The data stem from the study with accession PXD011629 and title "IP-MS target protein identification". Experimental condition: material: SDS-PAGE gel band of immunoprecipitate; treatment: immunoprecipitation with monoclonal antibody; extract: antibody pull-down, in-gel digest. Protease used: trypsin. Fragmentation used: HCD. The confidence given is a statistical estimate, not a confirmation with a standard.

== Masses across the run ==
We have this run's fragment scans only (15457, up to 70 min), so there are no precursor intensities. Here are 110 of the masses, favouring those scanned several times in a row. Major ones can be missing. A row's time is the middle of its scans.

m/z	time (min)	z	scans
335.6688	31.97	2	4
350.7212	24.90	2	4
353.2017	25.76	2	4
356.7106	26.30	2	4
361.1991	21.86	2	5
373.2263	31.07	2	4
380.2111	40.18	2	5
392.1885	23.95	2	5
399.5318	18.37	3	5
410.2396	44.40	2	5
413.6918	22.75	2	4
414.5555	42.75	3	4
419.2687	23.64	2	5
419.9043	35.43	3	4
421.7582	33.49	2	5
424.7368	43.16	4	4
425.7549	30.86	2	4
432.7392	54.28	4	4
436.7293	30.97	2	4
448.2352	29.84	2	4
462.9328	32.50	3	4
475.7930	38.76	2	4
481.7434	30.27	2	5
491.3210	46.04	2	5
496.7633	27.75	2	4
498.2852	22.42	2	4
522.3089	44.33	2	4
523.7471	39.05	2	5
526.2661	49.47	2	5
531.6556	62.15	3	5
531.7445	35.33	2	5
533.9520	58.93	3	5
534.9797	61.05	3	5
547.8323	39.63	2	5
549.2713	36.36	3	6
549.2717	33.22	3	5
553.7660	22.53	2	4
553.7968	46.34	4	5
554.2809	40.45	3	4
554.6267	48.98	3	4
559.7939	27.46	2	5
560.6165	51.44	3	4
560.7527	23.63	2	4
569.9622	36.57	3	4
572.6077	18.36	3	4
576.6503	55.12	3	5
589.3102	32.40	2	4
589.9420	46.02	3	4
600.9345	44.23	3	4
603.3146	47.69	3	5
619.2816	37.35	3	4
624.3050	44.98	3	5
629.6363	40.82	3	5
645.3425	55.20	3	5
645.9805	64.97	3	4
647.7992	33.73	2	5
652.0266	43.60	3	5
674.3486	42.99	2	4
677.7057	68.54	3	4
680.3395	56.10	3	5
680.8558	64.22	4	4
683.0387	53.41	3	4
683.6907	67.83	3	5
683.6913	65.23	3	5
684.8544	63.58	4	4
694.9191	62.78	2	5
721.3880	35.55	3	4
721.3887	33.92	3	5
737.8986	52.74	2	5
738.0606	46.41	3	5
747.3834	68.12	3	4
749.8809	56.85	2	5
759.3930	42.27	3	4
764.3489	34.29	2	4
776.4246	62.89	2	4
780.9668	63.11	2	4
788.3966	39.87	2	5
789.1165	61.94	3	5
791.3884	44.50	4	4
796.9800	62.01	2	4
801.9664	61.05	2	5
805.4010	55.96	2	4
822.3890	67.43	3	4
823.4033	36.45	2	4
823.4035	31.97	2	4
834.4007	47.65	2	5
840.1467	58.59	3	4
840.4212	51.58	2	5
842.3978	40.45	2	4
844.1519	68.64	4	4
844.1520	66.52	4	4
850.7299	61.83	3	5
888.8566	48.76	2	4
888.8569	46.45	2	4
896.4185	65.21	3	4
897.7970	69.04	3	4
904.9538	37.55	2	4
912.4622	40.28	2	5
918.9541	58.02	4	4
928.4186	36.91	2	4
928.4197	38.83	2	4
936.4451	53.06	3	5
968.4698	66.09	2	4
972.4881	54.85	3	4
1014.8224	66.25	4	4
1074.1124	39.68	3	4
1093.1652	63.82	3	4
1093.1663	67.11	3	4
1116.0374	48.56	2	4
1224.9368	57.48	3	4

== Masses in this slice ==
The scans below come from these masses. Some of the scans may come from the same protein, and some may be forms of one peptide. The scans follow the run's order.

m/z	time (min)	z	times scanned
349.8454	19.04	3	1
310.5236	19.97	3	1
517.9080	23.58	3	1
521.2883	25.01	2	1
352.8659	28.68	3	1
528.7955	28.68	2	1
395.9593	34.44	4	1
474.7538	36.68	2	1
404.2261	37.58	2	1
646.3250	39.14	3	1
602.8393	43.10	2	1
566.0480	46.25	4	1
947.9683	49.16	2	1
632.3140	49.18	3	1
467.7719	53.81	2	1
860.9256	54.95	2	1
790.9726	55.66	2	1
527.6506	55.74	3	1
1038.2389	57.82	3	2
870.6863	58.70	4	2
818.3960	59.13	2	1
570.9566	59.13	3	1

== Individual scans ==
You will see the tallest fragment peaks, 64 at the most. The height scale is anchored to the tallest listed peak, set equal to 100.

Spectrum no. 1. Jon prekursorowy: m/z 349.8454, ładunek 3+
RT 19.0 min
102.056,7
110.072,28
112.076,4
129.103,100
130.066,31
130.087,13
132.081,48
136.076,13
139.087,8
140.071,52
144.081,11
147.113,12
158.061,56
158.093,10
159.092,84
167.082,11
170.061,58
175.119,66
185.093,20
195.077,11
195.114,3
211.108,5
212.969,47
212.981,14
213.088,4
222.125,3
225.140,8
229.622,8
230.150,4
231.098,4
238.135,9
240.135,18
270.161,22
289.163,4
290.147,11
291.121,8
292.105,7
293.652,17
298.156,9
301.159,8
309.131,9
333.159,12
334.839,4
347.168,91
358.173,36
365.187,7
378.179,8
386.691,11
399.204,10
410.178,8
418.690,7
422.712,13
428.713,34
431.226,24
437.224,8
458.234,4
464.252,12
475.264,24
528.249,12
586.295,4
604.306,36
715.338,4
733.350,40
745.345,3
Peaks accounted for: [(175.119, "y1 +R"), (290.147, "y2 +D"), (347.168, "y3 +G"), (475.264, "y4 +K"), (238.135, "y4++"), (604.306, "y5 +E"), (733.350, "y6 +E"), (431.226, "y7++ +K"), (158.093, "b2++ +WK"), (458.234, "y4-NH3"), (229.622, "y4-NH3++"), (586.295, "y5-H2O"), (293.652, "y5-H2O++"), (715.338, "y6-H2O"), (358.173, "y6-H2O++"), (422.712, "y7-NH3++"), (298.156, "b2-NH3"), (102.056, "E immonium"), (159.092, "W immonium")]
Best match: WKEEKGDR
Confidence: confident
Protein: Valine--tRNA ligase (VARS1, P26640, Homo sapiens)

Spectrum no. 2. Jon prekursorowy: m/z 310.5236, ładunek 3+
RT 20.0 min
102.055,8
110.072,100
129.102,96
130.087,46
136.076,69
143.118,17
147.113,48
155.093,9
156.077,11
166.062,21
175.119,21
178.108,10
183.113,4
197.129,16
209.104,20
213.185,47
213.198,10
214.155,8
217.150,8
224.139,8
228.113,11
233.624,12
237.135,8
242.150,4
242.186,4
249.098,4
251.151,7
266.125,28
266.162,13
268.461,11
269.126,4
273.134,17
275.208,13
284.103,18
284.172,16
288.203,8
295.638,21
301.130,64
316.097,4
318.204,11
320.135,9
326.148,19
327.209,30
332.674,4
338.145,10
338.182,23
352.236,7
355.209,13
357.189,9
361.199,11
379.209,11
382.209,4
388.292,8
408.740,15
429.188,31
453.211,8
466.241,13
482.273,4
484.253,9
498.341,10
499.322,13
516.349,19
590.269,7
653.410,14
Peaks accounted for: [(147.113, "y1 +K"), (275.208, "y2 +K"), (388.292, "y3 +L"), (516.349, "y4 +Q"), (653.410, "y5 +H"), (327.209, "y5++"), (408.740, "y6++ +Y"), (129.102, "y1-H2O"), (130.087, "y1-NH3"), (498.341, "y4-H2O"), (499.322, "y4-NH3"), (379.209, "internal HQL"), (429.188, "internal YHQ"), (110.072, "H immonium"), (136.076, "Y immonium")]
Best match: IYHQLKK
Confidence: confident
Protein: Valine--tRNA ligase (VARS1, P26640, Homo sapiens)

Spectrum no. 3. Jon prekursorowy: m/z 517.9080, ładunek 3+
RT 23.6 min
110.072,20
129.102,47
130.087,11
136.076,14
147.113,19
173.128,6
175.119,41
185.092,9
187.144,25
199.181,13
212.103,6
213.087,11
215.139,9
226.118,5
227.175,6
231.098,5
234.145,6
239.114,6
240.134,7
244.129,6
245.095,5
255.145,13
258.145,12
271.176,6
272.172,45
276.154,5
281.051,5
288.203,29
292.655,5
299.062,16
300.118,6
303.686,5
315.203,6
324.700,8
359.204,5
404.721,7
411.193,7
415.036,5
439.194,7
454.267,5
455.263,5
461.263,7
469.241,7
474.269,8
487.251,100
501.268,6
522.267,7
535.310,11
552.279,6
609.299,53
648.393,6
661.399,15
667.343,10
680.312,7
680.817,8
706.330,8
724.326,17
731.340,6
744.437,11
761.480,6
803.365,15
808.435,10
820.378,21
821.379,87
Peaks accounted for: [(175.119, "y1 +R"), (272.172, "y2 +P"), (359.204, "y3 +S"), (522.267, "y4 +Y"), (609.299, "y5 +S"), (724.326, "y6 +D"), (821.379, "y7 +P"), (411.193, "y7++"), (244.129, "b2 +KD"), (487.251, "b5 +VSG"), (292.655, "b6++ +P"), (731.340, "b7 +M[Oxidation]"), (255.145, "y2-NH3"), (803.365, "y7-H2O"), (226.118, "b2-H2O"), (469.241, "b5-H2O"), (667.343, "b7-CH4SO"), (315.203, "a3"), (185.092, "internal SP"), (213.087, "internal PD"), (245.095, "internal PM[Oxidation]"), (300.118, "internal PDS"), (136.076, "Y immonium")]
Best match: KDVSGPM[Oxidation]PDSYSPR
Confidence: confident
Protein: Valine--tRNA ligase (VARS1, P26640, Homo sapiens)

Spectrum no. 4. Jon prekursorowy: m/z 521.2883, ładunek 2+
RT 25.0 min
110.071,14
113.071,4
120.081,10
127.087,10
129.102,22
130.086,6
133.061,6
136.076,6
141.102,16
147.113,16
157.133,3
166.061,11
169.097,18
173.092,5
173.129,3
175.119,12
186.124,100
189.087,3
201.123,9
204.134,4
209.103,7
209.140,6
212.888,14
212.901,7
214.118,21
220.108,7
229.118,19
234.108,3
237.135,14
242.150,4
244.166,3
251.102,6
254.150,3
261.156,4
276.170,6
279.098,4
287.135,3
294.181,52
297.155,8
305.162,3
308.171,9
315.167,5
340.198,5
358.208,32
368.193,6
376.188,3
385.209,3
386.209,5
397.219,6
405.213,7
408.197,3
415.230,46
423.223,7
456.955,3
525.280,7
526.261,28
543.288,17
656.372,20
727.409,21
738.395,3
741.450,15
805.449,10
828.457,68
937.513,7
Peaks accounted for: [(147.113, "y1 +K"), (204.134, "y2 +G"), (261.156, "y3 +G"), (358.208, "y4 +P"), (415.230, "y5 +G"), (543.288, "y6 +Q"), (656.372, "y7 +I"), (727.409, "y8 +A"), (828.457, "y9 +T"), (214.118, "b2 +NV"), (315.167, "b3 +T"), (129.102, "y1-H2O"), (130.086, "y1-NH3"), (340.198, "y4-H2O"), (526.261, "y6-NH3"), (297.155, "b3-H2O"), (368.193, "b4-H2O"), (186.124, "a2"), (173.092, "internal TA"), (173.129, "internal VT-CO"), (201.123, "internal VT"), (242.150, "internal IQ")]
Best match: NVTAIQGPGGK
Confidence: confident
Protein: Isocitrate dehydrogenase [NAD] subunit alpha, mitochondrial (IDH3A, P50213, Homo sapiens)

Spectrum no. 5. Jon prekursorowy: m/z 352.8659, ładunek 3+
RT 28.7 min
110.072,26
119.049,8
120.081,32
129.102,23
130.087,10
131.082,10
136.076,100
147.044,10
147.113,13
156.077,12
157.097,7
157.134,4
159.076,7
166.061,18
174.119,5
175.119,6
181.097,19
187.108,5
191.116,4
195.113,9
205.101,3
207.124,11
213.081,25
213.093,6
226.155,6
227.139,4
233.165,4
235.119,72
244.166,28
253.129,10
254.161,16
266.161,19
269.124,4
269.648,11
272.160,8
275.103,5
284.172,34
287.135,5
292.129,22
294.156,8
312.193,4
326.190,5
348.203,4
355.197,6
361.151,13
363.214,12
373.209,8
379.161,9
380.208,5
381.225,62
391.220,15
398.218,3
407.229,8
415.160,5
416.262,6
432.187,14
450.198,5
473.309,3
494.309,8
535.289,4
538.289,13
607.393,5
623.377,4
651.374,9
Peaks accounted for: [(147.113, "y1 +K"), (284.172, "y2 +H"), (381.225, "y3 +P"), (191.116, "y3++"), (494.309, "y4 +L"), (607.393, "y5 +L"), (292.129, "b2 +YQ"), (379.161, "b3 +S"), (450.198, "b4 +A"), (129.102, "y1-H2O"), (130.087, "y1-NH3"), (266.161, "y2-H2O"), (363.214, "y3-H2O"), (275.103, "b2-NH3"), (361.151, "b3-H2O"), (432.187, "b4-H2O"), (269.124, "internal QSA-H2O"), (272.160, "internal SAL"), (287.135, "internal QSA"), (348.203, "internal LPH"), (110.072, "H immonium"), (136.076, "Y immonium")]
Best match: YQSALLPHK
Confidence: confident
Protein: Transmembrane protein 126A (TMEM126A, Q9H061, Homo sapiens)

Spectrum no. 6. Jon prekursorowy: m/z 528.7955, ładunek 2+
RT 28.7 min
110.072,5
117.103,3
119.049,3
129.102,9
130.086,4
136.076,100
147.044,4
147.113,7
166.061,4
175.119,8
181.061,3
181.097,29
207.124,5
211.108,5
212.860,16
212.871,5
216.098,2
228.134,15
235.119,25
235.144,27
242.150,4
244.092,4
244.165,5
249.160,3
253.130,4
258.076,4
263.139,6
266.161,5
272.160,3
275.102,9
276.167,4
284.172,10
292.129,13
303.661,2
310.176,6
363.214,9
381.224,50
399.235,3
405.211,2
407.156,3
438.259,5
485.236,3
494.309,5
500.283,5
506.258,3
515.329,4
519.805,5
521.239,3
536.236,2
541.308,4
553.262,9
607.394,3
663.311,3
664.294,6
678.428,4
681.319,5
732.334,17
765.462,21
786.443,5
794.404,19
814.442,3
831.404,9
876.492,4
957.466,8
The same neutral mass as scan 5, in a different charge state and at about the same time. Recurring here: scan 5's b2, y1, y2, y3, y4 and y5.
Peaks accounted for: [(147.113, "y1 +K"), (284.172, "y2 +H"), (381.224, "y3 +P"), (494.309, "y4 +L"), (607.394, "y5 +L"), (678.428, "y6 +A"), (765.462, "y7 +S"), (292.129, "b2 +YQ"), (129.102, "y1-H2O"), (130.086, "y1-NH3"), (266.161, "y2-H2O"), (363.214, "y3-H2O"), (876.492, "y8-NH3"), (438.259, "y8-H2O++"), (275.102, "b2-NH3"), (207.124, "internal PH-CO"), (216.098, "internal QS"), (235.119, "internal PH"), (272.160, "internal SAL"), (110.072, "H immonium"), (136.076, "Y immonium")]
Best match: YQSALLPHK
Confidence: confident
Protein: Transmembrane protein 126A (TMEM126A, Q9H061, Homo sapiens)

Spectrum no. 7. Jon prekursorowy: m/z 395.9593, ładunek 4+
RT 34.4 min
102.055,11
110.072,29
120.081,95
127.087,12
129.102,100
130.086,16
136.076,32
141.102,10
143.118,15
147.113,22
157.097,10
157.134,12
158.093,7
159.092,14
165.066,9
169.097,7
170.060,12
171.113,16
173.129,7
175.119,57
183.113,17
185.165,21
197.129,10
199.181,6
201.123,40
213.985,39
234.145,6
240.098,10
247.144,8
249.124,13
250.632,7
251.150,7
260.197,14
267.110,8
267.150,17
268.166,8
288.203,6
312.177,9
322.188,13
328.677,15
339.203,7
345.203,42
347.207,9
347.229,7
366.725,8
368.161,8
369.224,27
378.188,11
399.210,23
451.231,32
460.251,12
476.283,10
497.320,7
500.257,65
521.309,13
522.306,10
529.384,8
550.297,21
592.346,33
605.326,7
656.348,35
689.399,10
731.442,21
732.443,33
Peaks accounted for: [(175.119, "y1 +R"), (312.177, "y2 +H"), (399.210, "y3 +S"), (500.257, "y4 +T"), (250.632, "y4++"), (656.348, "y6 +GV"), (328.677, "y6++"), (322.188, "b3 +AIH"), (451.231, "b4 +E"), (550.297, "b5 +V"), (158.093, "y1-NH3"), (157.134, "a2"), (522.306, "a5"), (102.055, "E immonium"), (110.072, "H immonium"), (120.081, "F immonium")]
Best match: AIHEVFEVGVTSHR
Confidence: confident
Protein: Ras-related GTP-binding protein C (RRAGC, Q9HB90, Homo sapiens)

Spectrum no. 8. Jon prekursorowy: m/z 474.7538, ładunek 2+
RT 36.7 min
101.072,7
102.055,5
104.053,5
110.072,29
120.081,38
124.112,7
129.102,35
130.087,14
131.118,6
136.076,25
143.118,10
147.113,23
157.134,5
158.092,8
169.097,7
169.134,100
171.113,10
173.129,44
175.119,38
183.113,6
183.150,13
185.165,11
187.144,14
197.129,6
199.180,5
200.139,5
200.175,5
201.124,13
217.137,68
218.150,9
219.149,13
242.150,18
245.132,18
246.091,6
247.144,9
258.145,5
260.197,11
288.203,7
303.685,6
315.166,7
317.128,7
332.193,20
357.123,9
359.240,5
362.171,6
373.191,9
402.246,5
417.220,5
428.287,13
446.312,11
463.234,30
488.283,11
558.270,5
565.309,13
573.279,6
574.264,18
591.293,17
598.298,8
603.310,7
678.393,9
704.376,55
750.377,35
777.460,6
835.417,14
Peaks accounted for: [(147.113, "y1 +K"), (218.150, "y2 +A"), (332.193, "y3 +N"), (463.234, "y4 +M"), (591.293, "y5 +Q"), (704.376, "y6 +L"), (835.417, "y7 +M"), (245.132, "b2 +LM"), (129.102, "y1-H2O"), (130.087, "y1-NH3"), (200.139, "y2-H2O"), (201.124, "y2-NH3"), (315.166, "y3-NH3"), (574.264, "y5-NH3"), (217.137, "a2"), (317.128, "internal MNA"), (373.191, "internal MLQ"), (101.072, "Q immonium"), (104.053, "M immonium")]
Best match: LMLQMNAK
Confidence: confident
Protein: M-phase phosphoprotein 6 (MPHOSPH6, Q99547, Homo sapiens)

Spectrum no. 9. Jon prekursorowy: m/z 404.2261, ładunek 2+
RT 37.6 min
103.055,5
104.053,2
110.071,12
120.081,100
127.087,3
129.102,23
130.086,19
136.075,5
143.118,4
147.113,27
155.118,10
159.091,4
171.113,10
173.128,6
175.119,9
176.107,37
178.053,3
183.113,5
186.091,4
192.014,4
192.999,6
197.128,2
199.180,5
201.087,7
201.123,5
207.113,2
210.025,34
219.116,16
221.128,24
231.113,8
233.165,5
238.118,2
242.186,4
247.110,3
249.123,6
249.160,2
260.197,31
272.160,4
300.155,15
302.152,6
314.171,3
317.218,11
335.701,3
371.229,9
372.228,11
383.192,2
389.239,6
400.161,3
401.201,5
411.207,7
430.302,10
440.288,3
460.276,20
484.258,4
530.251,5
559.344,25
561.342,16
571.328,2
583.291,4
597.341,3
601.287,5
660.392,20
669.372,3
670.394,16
Peaks accounted for: [(147.113, "y1 +K"), (260.197, "y2 +L"), (317.218, "y3 +G"), (430.302, "y4 +L"), (561.342, "y5 +M"), (247.110, "b2 +M[Oxidation]V"), (129.102, "y1-H2O"), (130.086, "y1-NH3"), (242.186, "y2-H2O"), (183.113, "b2-CH4SO"), (484.258, "b5-CH4SO"), (530.251, "b5-H2O"), (597.341, "b6-CH4SO"), (219.116, "a2"), (372.228, "precursor-CH4SO++"), (302.152, "internal MLG"), (104.053, "M immonium")]
Best match: M[Oxidation]VMLGLK
Confidence: confident
Protein: Valine--tRNA ligase (VARS1, P26640, Homo sapiens)
Probable second peptide in the scan: FTVAELK (2+, m/z 404.23): b2 249.123, y3 389.239, y4 460.276, y5 559.344, y6 660.392

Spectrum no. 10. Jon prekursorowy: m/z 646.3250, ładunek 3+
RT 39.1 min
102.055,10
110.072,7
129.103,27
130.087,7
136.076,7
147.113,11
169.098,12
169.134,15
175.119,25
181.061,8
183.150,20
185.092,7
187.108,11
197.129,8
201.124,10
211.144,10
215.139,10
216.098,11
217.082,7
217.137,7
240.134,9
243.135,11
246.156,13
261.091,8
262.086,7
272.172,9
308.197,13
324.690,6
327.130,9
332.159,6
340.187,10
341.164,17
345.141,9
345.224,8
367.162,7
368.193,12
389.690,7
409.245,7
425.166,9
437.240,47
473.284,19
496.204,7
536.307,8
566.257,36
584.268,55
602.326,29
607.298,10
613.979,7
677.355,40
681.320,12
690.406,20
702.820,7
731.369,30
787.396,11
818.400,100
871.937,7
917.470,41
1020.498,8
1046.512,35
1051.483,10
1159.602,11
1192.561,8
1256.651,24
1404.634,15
Peaks accounted for: [(175.119, "y1 +R"), (246.156, "y2 +A"), (345.224, "y3 +V"), (473.284, "y4 +Q"), (602.326, "y5 +E"), (731.369, "y6 +E"), (818.400, "y7 +S"), (917.470, "y8 +V"), (1046.512, "y9 +E"), (1159.602, "y10 +L"), (1256.651, "y11 +P"), (677.355, "y12++ +P"), (216.098, "b2 +QS"), (345.141, "b3 +E"), (584.268, "b6 +PAA"), (681.320, "b7 +P"), (1020.498, "b10 +PLE"), (327.130, "b3-H2O"), (425.166, "b4-NH3"), (496.204, "b5-NH3"), (566.257, "b6-H2O"), (169.098, "internal PA"), (183.150, "internal PL-CO"), (187.108, "internal VS"), (211.144, "internal PL"), (215.139, "internal LE-CO"), (217.082, "internal SE"), (240.134, "internal PAA"), (243.135, "internal LE"), (308.197, "internal PPL"), (340.187, "internal PLE"), (437.240, "internal PPLE"), (536.307, "internal PPLEV"), (102.055, "E immonium")]
Best match: QSEPAAPPLEVSEEQVAR
Confidence: confident
Protein: Ubiquitin-associated domain-containing protein 2 (UBAC2, Q8NBM4, Homo sapiens)

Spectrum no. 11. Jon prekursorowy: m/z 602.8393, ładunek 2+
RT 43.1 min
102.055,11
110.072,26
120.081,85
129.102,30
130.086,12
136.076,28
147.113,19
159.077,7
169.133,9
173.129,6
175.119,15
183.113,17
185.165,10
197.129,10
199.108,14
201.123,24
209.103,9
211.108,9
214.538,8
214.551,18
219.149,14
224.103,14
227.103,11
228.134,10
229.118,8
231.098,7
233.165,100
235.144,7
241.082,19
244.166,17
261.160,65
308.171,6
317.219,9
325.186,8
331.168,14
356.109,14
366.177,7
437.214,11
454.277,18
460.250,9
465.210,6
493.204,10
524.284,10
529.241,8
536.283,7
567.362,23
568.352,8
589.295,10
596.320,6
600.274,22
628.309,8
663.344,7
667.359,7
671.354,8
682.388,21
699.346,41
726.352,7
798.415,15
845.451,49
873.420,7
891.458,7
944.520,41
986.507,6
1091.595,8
Peaks accounted for: [(147.113, "y1 +K"), (317.219, "y3 +AV"), (454.277, "y4 +H"), (567.362, "y5 +L"), (682.388, "y6 +D"), (845.451, "y7 +Y"), (944.520, "y8 +V"), (1091.595, "y9 +F"), (261.160, "b2 +LF"), (129.102, "y1-H2O"), (130.086, "y1-NH3"), (233.165, "a2"), (201.123, "internal DL-CO"), (209.103, "internal HA"), (229.118, "internal DL"), (308.171, "internal HAV"), (366.177, "internal DLH"), (437.214, "internal DLHA"), (529.241, "internal YDLH"), (110.072, "H immonium"), (120.081, "F immonium"), (136.076, "Y immonium")]
Best match: LFVYDLHAVK
Confidence: confident
Protein: Ubiquitin-associated domain-containing protein 2 (UBAC2, Q8NBM4, Homo sapiens)

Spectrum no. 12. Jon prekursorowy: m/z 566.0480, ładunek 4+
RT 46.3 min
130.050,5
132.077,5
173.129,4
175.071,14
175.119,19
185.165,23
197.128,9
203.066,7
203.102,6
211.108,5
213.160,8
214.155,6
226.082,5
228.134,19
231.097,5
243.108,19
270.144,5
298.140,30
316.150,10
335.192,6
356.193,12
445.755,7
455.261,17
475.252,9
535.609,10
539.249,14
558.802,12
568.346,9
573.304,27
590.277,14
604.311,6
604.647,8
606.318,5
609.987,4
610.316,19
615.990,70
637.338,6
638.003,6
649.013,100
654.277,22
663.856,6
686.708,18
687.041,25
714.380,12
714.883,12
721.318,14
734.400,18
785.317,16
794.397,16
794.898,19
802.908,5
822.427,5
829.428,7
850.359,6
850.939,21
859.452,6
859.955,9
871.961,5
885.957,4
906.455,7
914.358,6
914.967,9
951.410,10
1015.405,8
Peaks accounted for: no ion series assigned
Best match: none found
Part of the spectrum fits: VINQILTEMDGM[Oxidation]STK (3+, m/z 565.95): b2 213.160, y3 335.192, b4 455.261, y5 539.249, b5 568.346, y6 654.277, y7 785.317, y8 914.358, y9 1015.405

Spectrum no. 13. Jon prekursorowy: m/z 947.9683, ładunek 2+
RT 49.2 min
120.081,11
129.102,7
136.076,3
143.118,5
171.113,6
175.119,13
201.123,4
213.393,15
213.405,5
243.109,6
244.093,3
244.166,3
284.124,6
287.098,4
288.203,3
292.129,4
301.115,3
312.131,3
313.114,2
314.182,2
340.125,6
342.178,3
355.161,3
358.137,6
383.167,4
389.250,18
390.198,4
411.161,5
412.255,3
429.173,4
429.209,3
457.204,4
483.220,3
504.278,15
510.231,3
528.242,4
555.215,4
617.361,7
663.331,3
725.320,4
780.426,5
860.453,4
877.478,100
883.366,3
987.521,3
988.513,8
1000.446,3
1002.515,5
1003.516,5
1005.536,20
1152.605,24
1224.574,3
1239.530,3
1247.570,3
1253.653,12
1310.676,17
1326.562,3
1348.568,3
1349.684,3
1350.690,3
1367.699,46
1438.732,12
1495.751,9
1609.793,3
Peaks accounted for: [(175.119, "y1 +R"), (288.203, "y2 +L"), (389.250, "y3 +T"), (504.278, "y4 +D"), (617.361, "y5 +L"), (780.426, "y6 +Y"), (877.478, "y7 +P"), (1005.536, "y8 +Q"), (1152.605, "y9 +F"), (1253.653, "y10 +T"), (1310.676, "y11 +G"), (1367.699, "y12 +G"), (1438.732, "y13 +A"), (1495.751, "y14 +G"), (1609.793, "y16 +GG"), (171.113, "b2 +VA"), (457.204, "b6"), (528.242, "b7 +A"), (860.453, "y7-NH3"), (987.521, "y8-H2O"), (988.513, "y8-NH3"), (1349.684, "y12-H2O"), (510.231, "b7-H2O"), (725.320, "b10-H2O"), (1000.446, "b12-H2O"), (143.118, "a2"), (429.209, "a6"), (243.109, "internal GGGA"), (244.093, "internal ADG"), (287.098, "internal DGGG"), (301.115, "internal ADGG"), (120.081, "F immonium"), (136.076, "Y immonium"), (1350.690, "y12-H2O isotope")]
Best match: VADGGGAGGTFQPYLDTLR
Confidence: confident
Protein: Signal recognition particle receptor subunit beta (SRPRB, Q9Y5M8, Homo sapiens)

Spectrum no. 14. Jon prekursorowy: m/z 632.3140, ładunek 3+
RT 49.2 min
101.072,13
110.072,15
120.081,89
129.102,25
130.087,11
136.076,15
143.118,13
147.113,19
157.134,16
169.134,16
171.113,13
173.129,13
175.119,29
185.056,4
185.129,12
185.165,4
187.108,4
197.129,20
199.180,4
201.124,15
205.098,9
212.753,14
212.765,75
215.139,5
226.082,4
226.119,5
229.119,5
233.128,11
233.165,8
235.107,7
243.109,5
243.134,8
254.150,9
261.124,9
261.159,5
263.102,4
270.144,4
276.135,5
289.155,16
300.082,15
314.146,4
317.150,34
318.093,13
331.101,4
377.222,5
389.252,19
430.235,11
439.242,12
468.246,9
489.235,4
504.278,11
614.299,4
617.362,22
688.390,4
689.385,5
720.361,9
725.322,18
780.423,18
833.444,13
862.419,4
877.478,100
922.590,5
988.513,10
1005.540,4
Same neutral mass as scan 13, at another charge and at about the same time. Shared peaks include scan 13's b2, y1, y3, y4, y5, y6, y7 and y8.
Peaks accounted for: [(175.119, "y1 +R"), (389.252, "y3 +TL"), (504.278, "y4 +D"), (617.362, "y5 +L"), (780.423, "y6 +Y"), (877.478, "y7 +P"), (439.242, "y7++"), (1005.540, "y8 +Q"), (171.113, "b2 +VA"), (430.235, "y7-H2O++"), (988.513, "y8-NH3"), (725.322, "b10-H2O"), (143.118, "a2"), (197.129, "internal TL-H2O"), (201.124, "internal LD-CO"), (215.139, "internal TL"), (226.119, "internal QP"), (229.119, "internal LD"), (233.128, "internal PY-CO"), (243.109, "internal GGGA"), (261.124, "internal PY"), (276.135, "internal FQ"), (489.235, "internal PYLD"), (101.072, "Q immonium"), (120.081, "F immonium"), (136.076, "Y immonium")]
Best match: VADGGGAGGTFQPYLDTLR
Confidence: probable
Protein: Signal recognition particle receptor subunit beta (SRPRB, Q9Y5M8, Homo sapiens)

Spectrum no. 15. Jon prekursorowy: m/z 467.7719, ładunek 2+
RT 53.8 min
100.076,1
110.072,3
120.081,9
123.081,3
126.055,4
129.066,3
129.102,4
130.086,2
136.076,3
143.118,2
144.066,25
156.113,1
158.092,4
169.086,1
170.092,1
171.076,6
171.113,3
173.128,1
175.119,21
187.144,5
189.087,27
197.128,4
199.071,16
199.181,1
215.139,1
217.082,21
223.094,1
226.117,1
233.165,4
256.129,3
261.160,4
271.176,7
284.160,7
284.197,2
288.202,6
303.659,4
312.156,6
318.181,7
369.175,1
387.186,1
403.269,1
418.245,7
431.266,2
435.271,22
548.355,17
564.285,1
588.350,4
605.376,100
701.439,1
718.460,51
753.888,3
Peaks accounted for: [(175.119, "y1 +R"), (288.202, "y2 +L"), (435.271, "y3 +F"), (548.355, "y4 +L"), (605.376, "y5 +G"), (718.460, "y6 +L"), (217.082, "b2 +DT"), (387.186, "b4 +LG"), (158.092, "y1-NH3"), (271.176, "y2-NH3"), (418.245, "y3-NH3"), (588.350, "y5-NH3"), (701.439, "y6-NH3"), (199.071, "b2-H2O"), (312.156, "b3-H2O"), (369.175, "b4-H2O"), (189.087, "a2"), (143.118, "internal LG-CO"), (171.113, "internal LG"), (187.144, "internal TL-CO"), (197.128, "internal TL-H2O"), (215.139, "internal TL"), (233.165, "internal LF-CO"), (261.160, "internal LF"), (284.197, "internal LGL"), (318.181, "internal GLF"), (431.266, "internal LGLF"), (120.081, "F immonium")]
Best match: DTLGLFLR
Confidence: confident
Protein: U5 small nuclear ribonucleoprotein 200 kDa helicase (SNRNP200, O75643, Homo sapiens)

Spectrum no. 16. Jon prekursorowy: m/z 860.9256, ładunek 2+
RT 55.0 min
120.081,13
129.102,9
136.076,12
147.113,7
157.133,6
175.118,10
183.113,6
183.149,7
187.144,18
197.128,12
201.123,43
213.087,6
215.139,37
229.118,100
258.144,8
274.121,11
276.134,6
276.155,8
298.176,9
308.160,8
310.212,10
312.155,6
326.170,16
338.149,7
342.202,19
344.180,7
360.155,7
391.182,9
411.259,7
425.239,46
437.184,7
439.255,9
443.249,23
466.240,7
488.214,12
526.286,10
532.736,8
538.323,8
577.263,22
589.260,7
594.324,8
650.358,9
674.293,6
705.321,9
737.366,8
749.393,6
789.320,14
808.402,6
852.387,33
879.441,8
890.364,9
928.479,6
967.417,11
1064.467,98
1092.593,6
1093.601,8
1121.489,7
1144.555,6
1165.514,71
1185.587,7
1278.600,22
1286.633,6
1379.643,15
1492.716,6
Peaks accounted for: [(147.113, "y1 +K"), (276.155, "y2 +E"), (391.182, "y3 +D"), (577.263, "y4 +W"), (705.321, "y5 +Q"), (852.387, "y6 +F"), (967.417, "y7 +D"), (1064.467, "y8 +P"), (532.736, "y8++"), (1165.514, "y9 +T"), (1278.600, "y10 +I"), (1379.643, "y11 +T"), (229.118, "b2 +VE"), (342.202, "b3 +L"), (443.249, "b4 +T"), (129.102, "y1-H2O"), (258.144, "y2-H2O"), (425.239, "b4-H2O"), (538.323, "b5-H2O"), (201.123, "a2"), (187.144, "internal LT-CO"), (197.128, "internal LT-H2O"), (213.087, "internal PD"), (215.139, "internal LT"), (276.134, "internal FQ"), (326.170, "internal ELT-H2O"), (344.180, "internal ELT"), (360.155, "internal PDF"), (488.214, "internal PDFQ"), (674.293, "internal PDFQW"), (789.320, "internal PDFQWD"), (120.081, "F immonium")]
Best match: VELTITPDFQWDEK
Confidence: confident
Protein: U5 small nuclear ribonucleoprotein 200 kDa helicase (SNRNP200, O75643, Homo sapiens)

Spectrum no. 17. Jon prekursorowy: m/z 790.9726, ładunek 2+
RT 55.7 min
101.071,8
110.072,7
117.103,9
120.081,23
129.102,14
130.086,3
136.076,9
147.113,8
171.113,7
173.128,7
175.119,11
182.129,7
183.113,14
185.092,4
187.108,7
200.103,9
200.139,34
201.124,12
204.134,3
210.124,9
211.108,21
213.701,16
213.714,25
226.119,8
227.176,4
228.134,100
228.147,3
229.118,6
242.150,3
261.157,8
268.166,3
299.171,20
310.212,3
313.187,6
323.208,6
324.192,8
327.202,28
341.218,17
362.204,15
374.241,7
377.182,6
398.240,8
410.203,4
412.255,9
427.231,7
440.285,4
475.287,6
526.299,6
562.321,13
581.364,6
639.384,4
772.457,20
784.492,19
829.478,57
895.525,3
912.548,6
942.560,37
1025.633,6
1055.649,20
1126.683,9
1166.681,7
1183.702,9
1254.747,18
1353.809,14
Peaks accounted for: [(147.113, "y1 +K"), (261.157, "y2 +N"), (362.204, "y3 +T"), (475.287, "y4 +I"), (562.321, "y5 +S"), (772.457, "y7 +PL"), (829.478, "y8 +G"), (942.560, "y9 +L"), (1055.649, "y10 +I"), (1183.702, "y11 +Q"), (1254.747, "y12 +A"), (1353.809, "y13 +V"), (228.134, "b2 +VQ"), (327.202, "b3 +V"), (398.240, "b4 +A"), (526.299, "b5 +Q"), (639.384, "b6 +I"), (129.102, "y1-H2O"), (130.086, "y1-NH3"), (1166.681, "y11-NH3"), (210.124, "b2-H2O"), (211.108, "b2-NH3"), (200.139, "a2"), (171.113, "internal VA"), (173.128, "internal LS-CO"), (183.113, "internal LS-H2O"), (200.103, "internal AQ"), (201.124, "internal LS"), (227.176, "internal IL"), (242.150, "internal QI"), (268.166, "internal LGP"), (299.171, "internal QVA"), (313.187, "internal AQI"), (412.255, "internal VAQI"), (427.231, "internal QVAQ"), (101.071, "Q immonium")]
Best match: VQVAQILGPLSITNK
Confidence: confident
Protein: Ubiquitin-associated domain-containing protein 2 (UBAC2, Q8NBM4, Homo sapiens)

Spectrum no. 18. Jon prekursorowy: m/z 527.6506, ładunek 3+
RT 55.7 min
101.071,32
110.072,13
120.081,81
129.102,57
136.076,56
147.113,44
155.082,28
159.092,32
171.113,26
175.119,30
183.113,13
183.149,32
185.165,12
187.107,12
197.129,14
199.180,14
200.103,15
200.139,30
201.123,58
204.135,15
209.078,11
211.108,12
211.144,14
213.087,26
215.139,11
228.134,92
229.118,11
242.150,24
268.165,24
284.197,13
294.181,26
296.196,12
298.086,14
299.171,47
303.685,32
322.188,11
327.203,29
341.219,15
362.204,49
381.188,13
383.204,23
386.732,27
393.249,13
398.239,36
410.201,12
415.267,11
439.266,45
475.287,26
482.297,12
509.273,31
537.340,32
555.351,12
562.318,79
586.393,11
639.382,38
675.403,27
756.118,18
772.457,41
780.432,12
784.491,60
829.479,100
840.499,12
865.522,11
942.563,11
Same neutral mass as scan 17, at another charge and at about the same time. Shared peaks include scan 17's b6, y1, y3, y4, y5, y7, y8 and y9.
Peaks accounted for: [(147.113, "y1 +K"), (362.204, "y3 +TN"), (475.287, "y4 +I"), (562.318, "y5 +S"), (675.403, "y6 +L"), (772.457, "y7 +P"), (386.732, "y7++"), (829.479, "y8 +G"), (942.563, "y9 +L"), (228.134, "b2 +VQ"), (327.203, "b3 +V"), (398.239, "b4 +A"), (639.382, "b6 +QI"), (129.102, "y1-H2O"), (211.108, "b2-NH3"), (509.273, "b5-NH3"), (200.139, "a2"), (268.165, "internal LGP"), (284.197, "internal ILG"), (299.171, "internal QVA"), (101.071, "Q immonium")]
Best match: VQVAQILGPLSITNK
Confidence: confident
Protein: Ubiquitin-associated domain-containing protein 2 (UBAC2, Q8NBM4, Homo sapiens)

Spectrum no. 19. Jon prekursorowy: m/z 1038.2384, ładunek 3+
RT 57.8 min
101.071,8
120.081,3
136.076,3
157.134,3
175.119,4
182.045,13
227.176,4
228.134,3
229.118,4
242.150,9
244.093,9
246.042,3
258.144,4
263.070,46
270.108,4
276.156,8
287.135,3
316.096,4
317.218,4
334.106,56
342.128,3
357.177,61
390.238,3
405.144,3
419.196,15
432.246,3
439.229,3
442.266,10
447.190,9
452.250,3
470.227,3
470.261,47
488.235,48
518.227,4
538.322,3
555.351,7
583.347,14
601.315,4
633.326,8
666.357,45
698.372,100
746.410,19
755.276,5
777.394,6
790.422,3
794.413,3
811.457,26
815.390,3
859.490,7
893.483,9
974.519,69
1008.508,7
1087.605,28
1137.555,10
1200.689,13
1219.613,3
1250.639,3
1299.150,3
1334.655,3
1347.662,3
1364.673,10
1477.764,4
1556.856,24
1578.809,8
Peaks accounted for: no ion series assigned
Best match: no peptide assigned

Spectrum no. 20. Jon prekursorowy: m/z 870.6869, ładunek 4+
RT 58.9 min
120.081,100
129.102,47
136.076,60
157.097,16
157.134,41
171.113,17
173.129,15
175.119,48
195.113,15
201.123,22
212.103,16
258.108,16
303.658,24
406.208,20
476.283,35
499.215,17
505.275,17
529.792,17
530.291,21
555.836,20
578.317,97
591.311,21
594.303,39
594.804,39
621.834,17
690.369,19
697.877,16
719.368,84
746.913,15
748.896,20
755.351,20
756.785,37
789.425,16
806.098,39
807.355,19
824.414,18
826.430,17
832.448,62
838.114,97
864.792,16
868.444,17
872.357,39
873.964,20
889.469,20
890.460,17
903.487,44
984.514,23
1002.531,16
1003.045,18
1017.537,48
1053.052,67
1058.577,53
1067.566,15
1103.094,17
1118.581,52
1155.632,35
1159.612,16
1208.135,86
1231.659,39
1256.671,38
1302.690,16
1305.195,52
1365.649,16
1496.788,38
Peaks accounted for: [(175.119, "y1 +R"), (476.283, "y4 +SLT"), (591.311, "y5 +D"), (719.368, "y6 +Q"), (832.448, "y7 +I"), (903.487, "y8 +A"), (1017.537, "y9 +N"), (1118.581, "y10 +T"), (1231.659, "y11 +L"), (1302.690, "y12 +A"), (1496.788, "y14 +GH"), (748.896, "y14++"), (873.964, "y16++ +HL"), (1002.531, "y19++ +GSL"), (1053.052, "y20++ +T"), (1159.612, "y22++ +NV"), (1208.135, "y23++ +P"), (1256.671, "y24++ +P"), (838.114, "y24+++"), (1305.195, "y25++ +P"), (157.097, "b2 +GV"), (807.355, "b7-CH4SO"), (129.102, "a2"), (171.113, "internal LG"), (173.129, "internal VT-CO"), (195.113, "internal PP"), (201.123, "internal VT"), (212.103, "internal PN"), (406.208, "internal PPPN"), (505.275, "internal PPPNV"), (120.081, "F immonium")]
Best match: GVFM[Oxidation]M[Oxidation]C[Carbamidomethyl]IPPPNVTGSLHLGHALTNAIQDSLTR
Confidence: confident
Protein: Valine--tRNA ligase (VARS1, P26640, Homo sapiens)

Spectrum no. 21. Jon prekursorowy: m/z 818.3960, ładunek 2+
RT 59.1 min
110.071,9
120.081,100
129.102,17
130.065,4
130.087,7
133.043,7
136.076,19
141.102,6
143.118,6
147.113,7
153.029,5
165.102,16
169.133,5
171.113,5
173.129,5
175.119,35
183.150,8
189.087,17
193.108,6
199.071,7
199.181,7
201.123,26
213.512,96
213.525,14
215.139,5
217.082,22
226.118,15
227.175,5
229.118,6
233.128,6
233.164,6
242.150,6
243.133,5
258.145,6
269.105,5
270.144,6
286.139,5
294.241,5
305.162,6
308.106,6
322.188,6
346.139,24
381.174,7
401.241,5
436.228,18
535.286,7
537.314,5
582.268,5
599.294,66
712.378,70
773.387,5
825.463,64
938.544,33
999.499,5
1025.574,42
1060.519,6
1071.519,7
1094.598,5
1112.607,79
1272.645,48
Peaks accounted for: [(175.119, "y1 +R"), (322.188, "y2 +F"), (436.228, "y3 +N"), (599.294, "y4 +Y"), (712.378, "y5 +I"), (825.463, "y6 +L"), (938.544, "y7 +L"), (1025.574, "y8 +S"), (1112.607, "y9 +S"), (1272.645, "y10 +C[Carbamidomethyl]"), (217.082, "b2 +DT"), (305.162, "y2-NH3"), (582.268, "y4-NH3"), (1094.598, "y9-H2O"), (199.071, "b2-H2O"), (346.139, "b3-H2O"), (189.087, "a2"), (173.129, "internal SL-CO"), (199.181, "internal LL-CO"), (201.123, "internal SL"), (227.175, "internal LL"), (308.106, "internal FC[Carbamidomethyl]"), (401.241, "internal SSLL"), (120.081, "F immonium"), (133.043, "C(cam) immonium"), (136.076, "Y immonium")]
Best match: DTFC[Carbamidomethyl]SSLLIYNFR
Confidence: confident
Protein: Ubiquitin-associated domain-containing protein 2 (UBAC2, Q8NBM4, Homo sapiens)

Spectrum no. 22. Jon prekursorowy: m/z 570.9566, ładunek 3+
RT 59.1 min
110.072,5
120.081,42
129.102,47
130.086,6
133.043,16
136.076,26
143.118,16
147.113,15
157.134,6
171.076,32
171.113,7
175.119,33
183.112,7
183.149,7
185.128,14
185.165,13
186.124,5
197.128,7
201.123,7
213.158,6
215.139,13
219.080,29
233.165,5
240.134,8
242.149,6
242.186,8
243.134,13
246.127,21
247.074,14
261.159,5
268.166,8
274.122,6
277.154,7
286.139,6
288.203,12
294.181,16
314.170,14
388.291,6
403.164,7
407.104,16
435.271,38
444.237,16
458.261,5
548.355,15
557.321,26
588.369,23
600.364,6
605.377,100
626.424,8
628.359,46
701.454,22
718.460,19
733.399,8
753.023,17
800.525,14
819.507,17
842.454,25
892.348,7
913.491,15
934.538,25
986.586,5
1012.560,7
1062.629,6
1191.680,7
Relative to scan 15, the neutral mass is about 776.32 Da heavier. Recurring here: that scan's y1, y2, y3, y4, y5 and y6.
Peaks accounted for: [(175.119, "y1 +R"), (288.203, "y2 +L"), (435.271, "y3 +F"), (548.355, "y4 +L"), (605.377, "y5 +G"), (718.460, "y6 +L"), (819.507, "y7 +T"), (934.538, "y8 +D"), (1062.629, "y9 +K"), (1191.680, "y10 +E"), (247.074, "b2 +DM"), (407.104, "b3 +C[Carbamidomethyl]"), (892.348, "b7"), (219.080, "a2"), (403.164, "internal C[Carbamidomethyl]LE"), (458.261, "internal KDTL"), (120.081, "F immonium"), (133.043, "C(cam) immonium")]
Best match: DMC[Carbamidomethyl]LEKDTLGLFLR
Confidence: confident
Protein: U5 small nuclear ribonucleoprotein 200 kDa helicase (SNRNP200, O75643, Homo sapiens)

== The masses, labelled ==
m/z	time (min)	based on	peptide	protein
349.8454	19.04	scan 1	WKEEKGDR	VARS1
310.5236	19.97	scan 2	IYHQLKK	VARS1
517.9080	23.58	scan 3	KDVSGPM[Oxidation]PDSYSPR	VARS1
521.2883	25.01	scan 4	NVTAIQGPGGK	IDH3A
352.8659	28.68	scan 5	YQSALLPHK	TMEM126A
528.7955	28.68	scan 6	YQSALLPHK	TMEM126A
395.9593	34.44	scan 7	AIHEVFEVGVTSHR	RRAGC
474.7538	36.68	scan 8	LMLQMNAK	MPHOSPH6
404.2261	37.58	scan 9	M[Oxidation]VMLGLK	VARS1
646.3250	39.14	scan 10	QSEPAAPPLEVSEEQVAR	UBAC2
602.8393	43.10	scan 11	LFVYDLHAVK	UBAC2
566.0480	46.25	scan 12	no label	-
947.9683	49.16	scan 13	VADGGGAGGTFQPYLDTLR	SRPRB
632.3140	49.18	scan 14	VADGGGAGGTFQPYLDTLR	SRPRB
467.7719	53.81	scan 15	DTLGLFLR	SNRNP200
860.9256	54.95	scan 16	VELTITPDFQWDEK	SNRNP200
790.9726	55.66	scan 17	VQVAQILGPLSITNK	UBAC2
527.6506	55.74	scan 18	VQVAQILGPLSITNK	UBAC2
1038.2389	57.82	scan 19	no label	-
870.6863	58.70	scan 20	GVFM[Oxidation]M[Oxidation]C[Carbamidomethyl]IPPPNVTGSLHLGHALTNAIQDSLTR	VARS1
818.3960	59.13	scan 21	DTFC[Carbamidomethyl]SSLLIYNFR	UBAC2
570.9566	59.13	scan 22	DMC[Carbamidomethyl]LEKDTLGLFLR	SNRNP200

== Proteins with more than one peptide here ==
- Scans 1, 2, 3, 9 and 20: 5 peptides of Valine--tRNA ligase (VARS1, P26640, Homo sapiens). These scans cover residues 290-303, 335-366, 419-433 and 833-839 of its 1264 residues.
- Scans 10, 11, 17, 18 and 21: 4 peptides of Ubiquitin-associated domain-containing protein 2 (UBAC2, Q8NBM4, Homo sapiens). These scans cover residues 40-49, 69-81, 148-162 and 295-312 of its 344 residues.
- Scans 15, 16 and 22: 3 peptides of U5 small nuclear ribonucleoprotein 200 kDa helicase (SNRNP200, O75643, Homo sapiens). These scans cover residues 740-753 and 1200-1213 of its 2136 residues.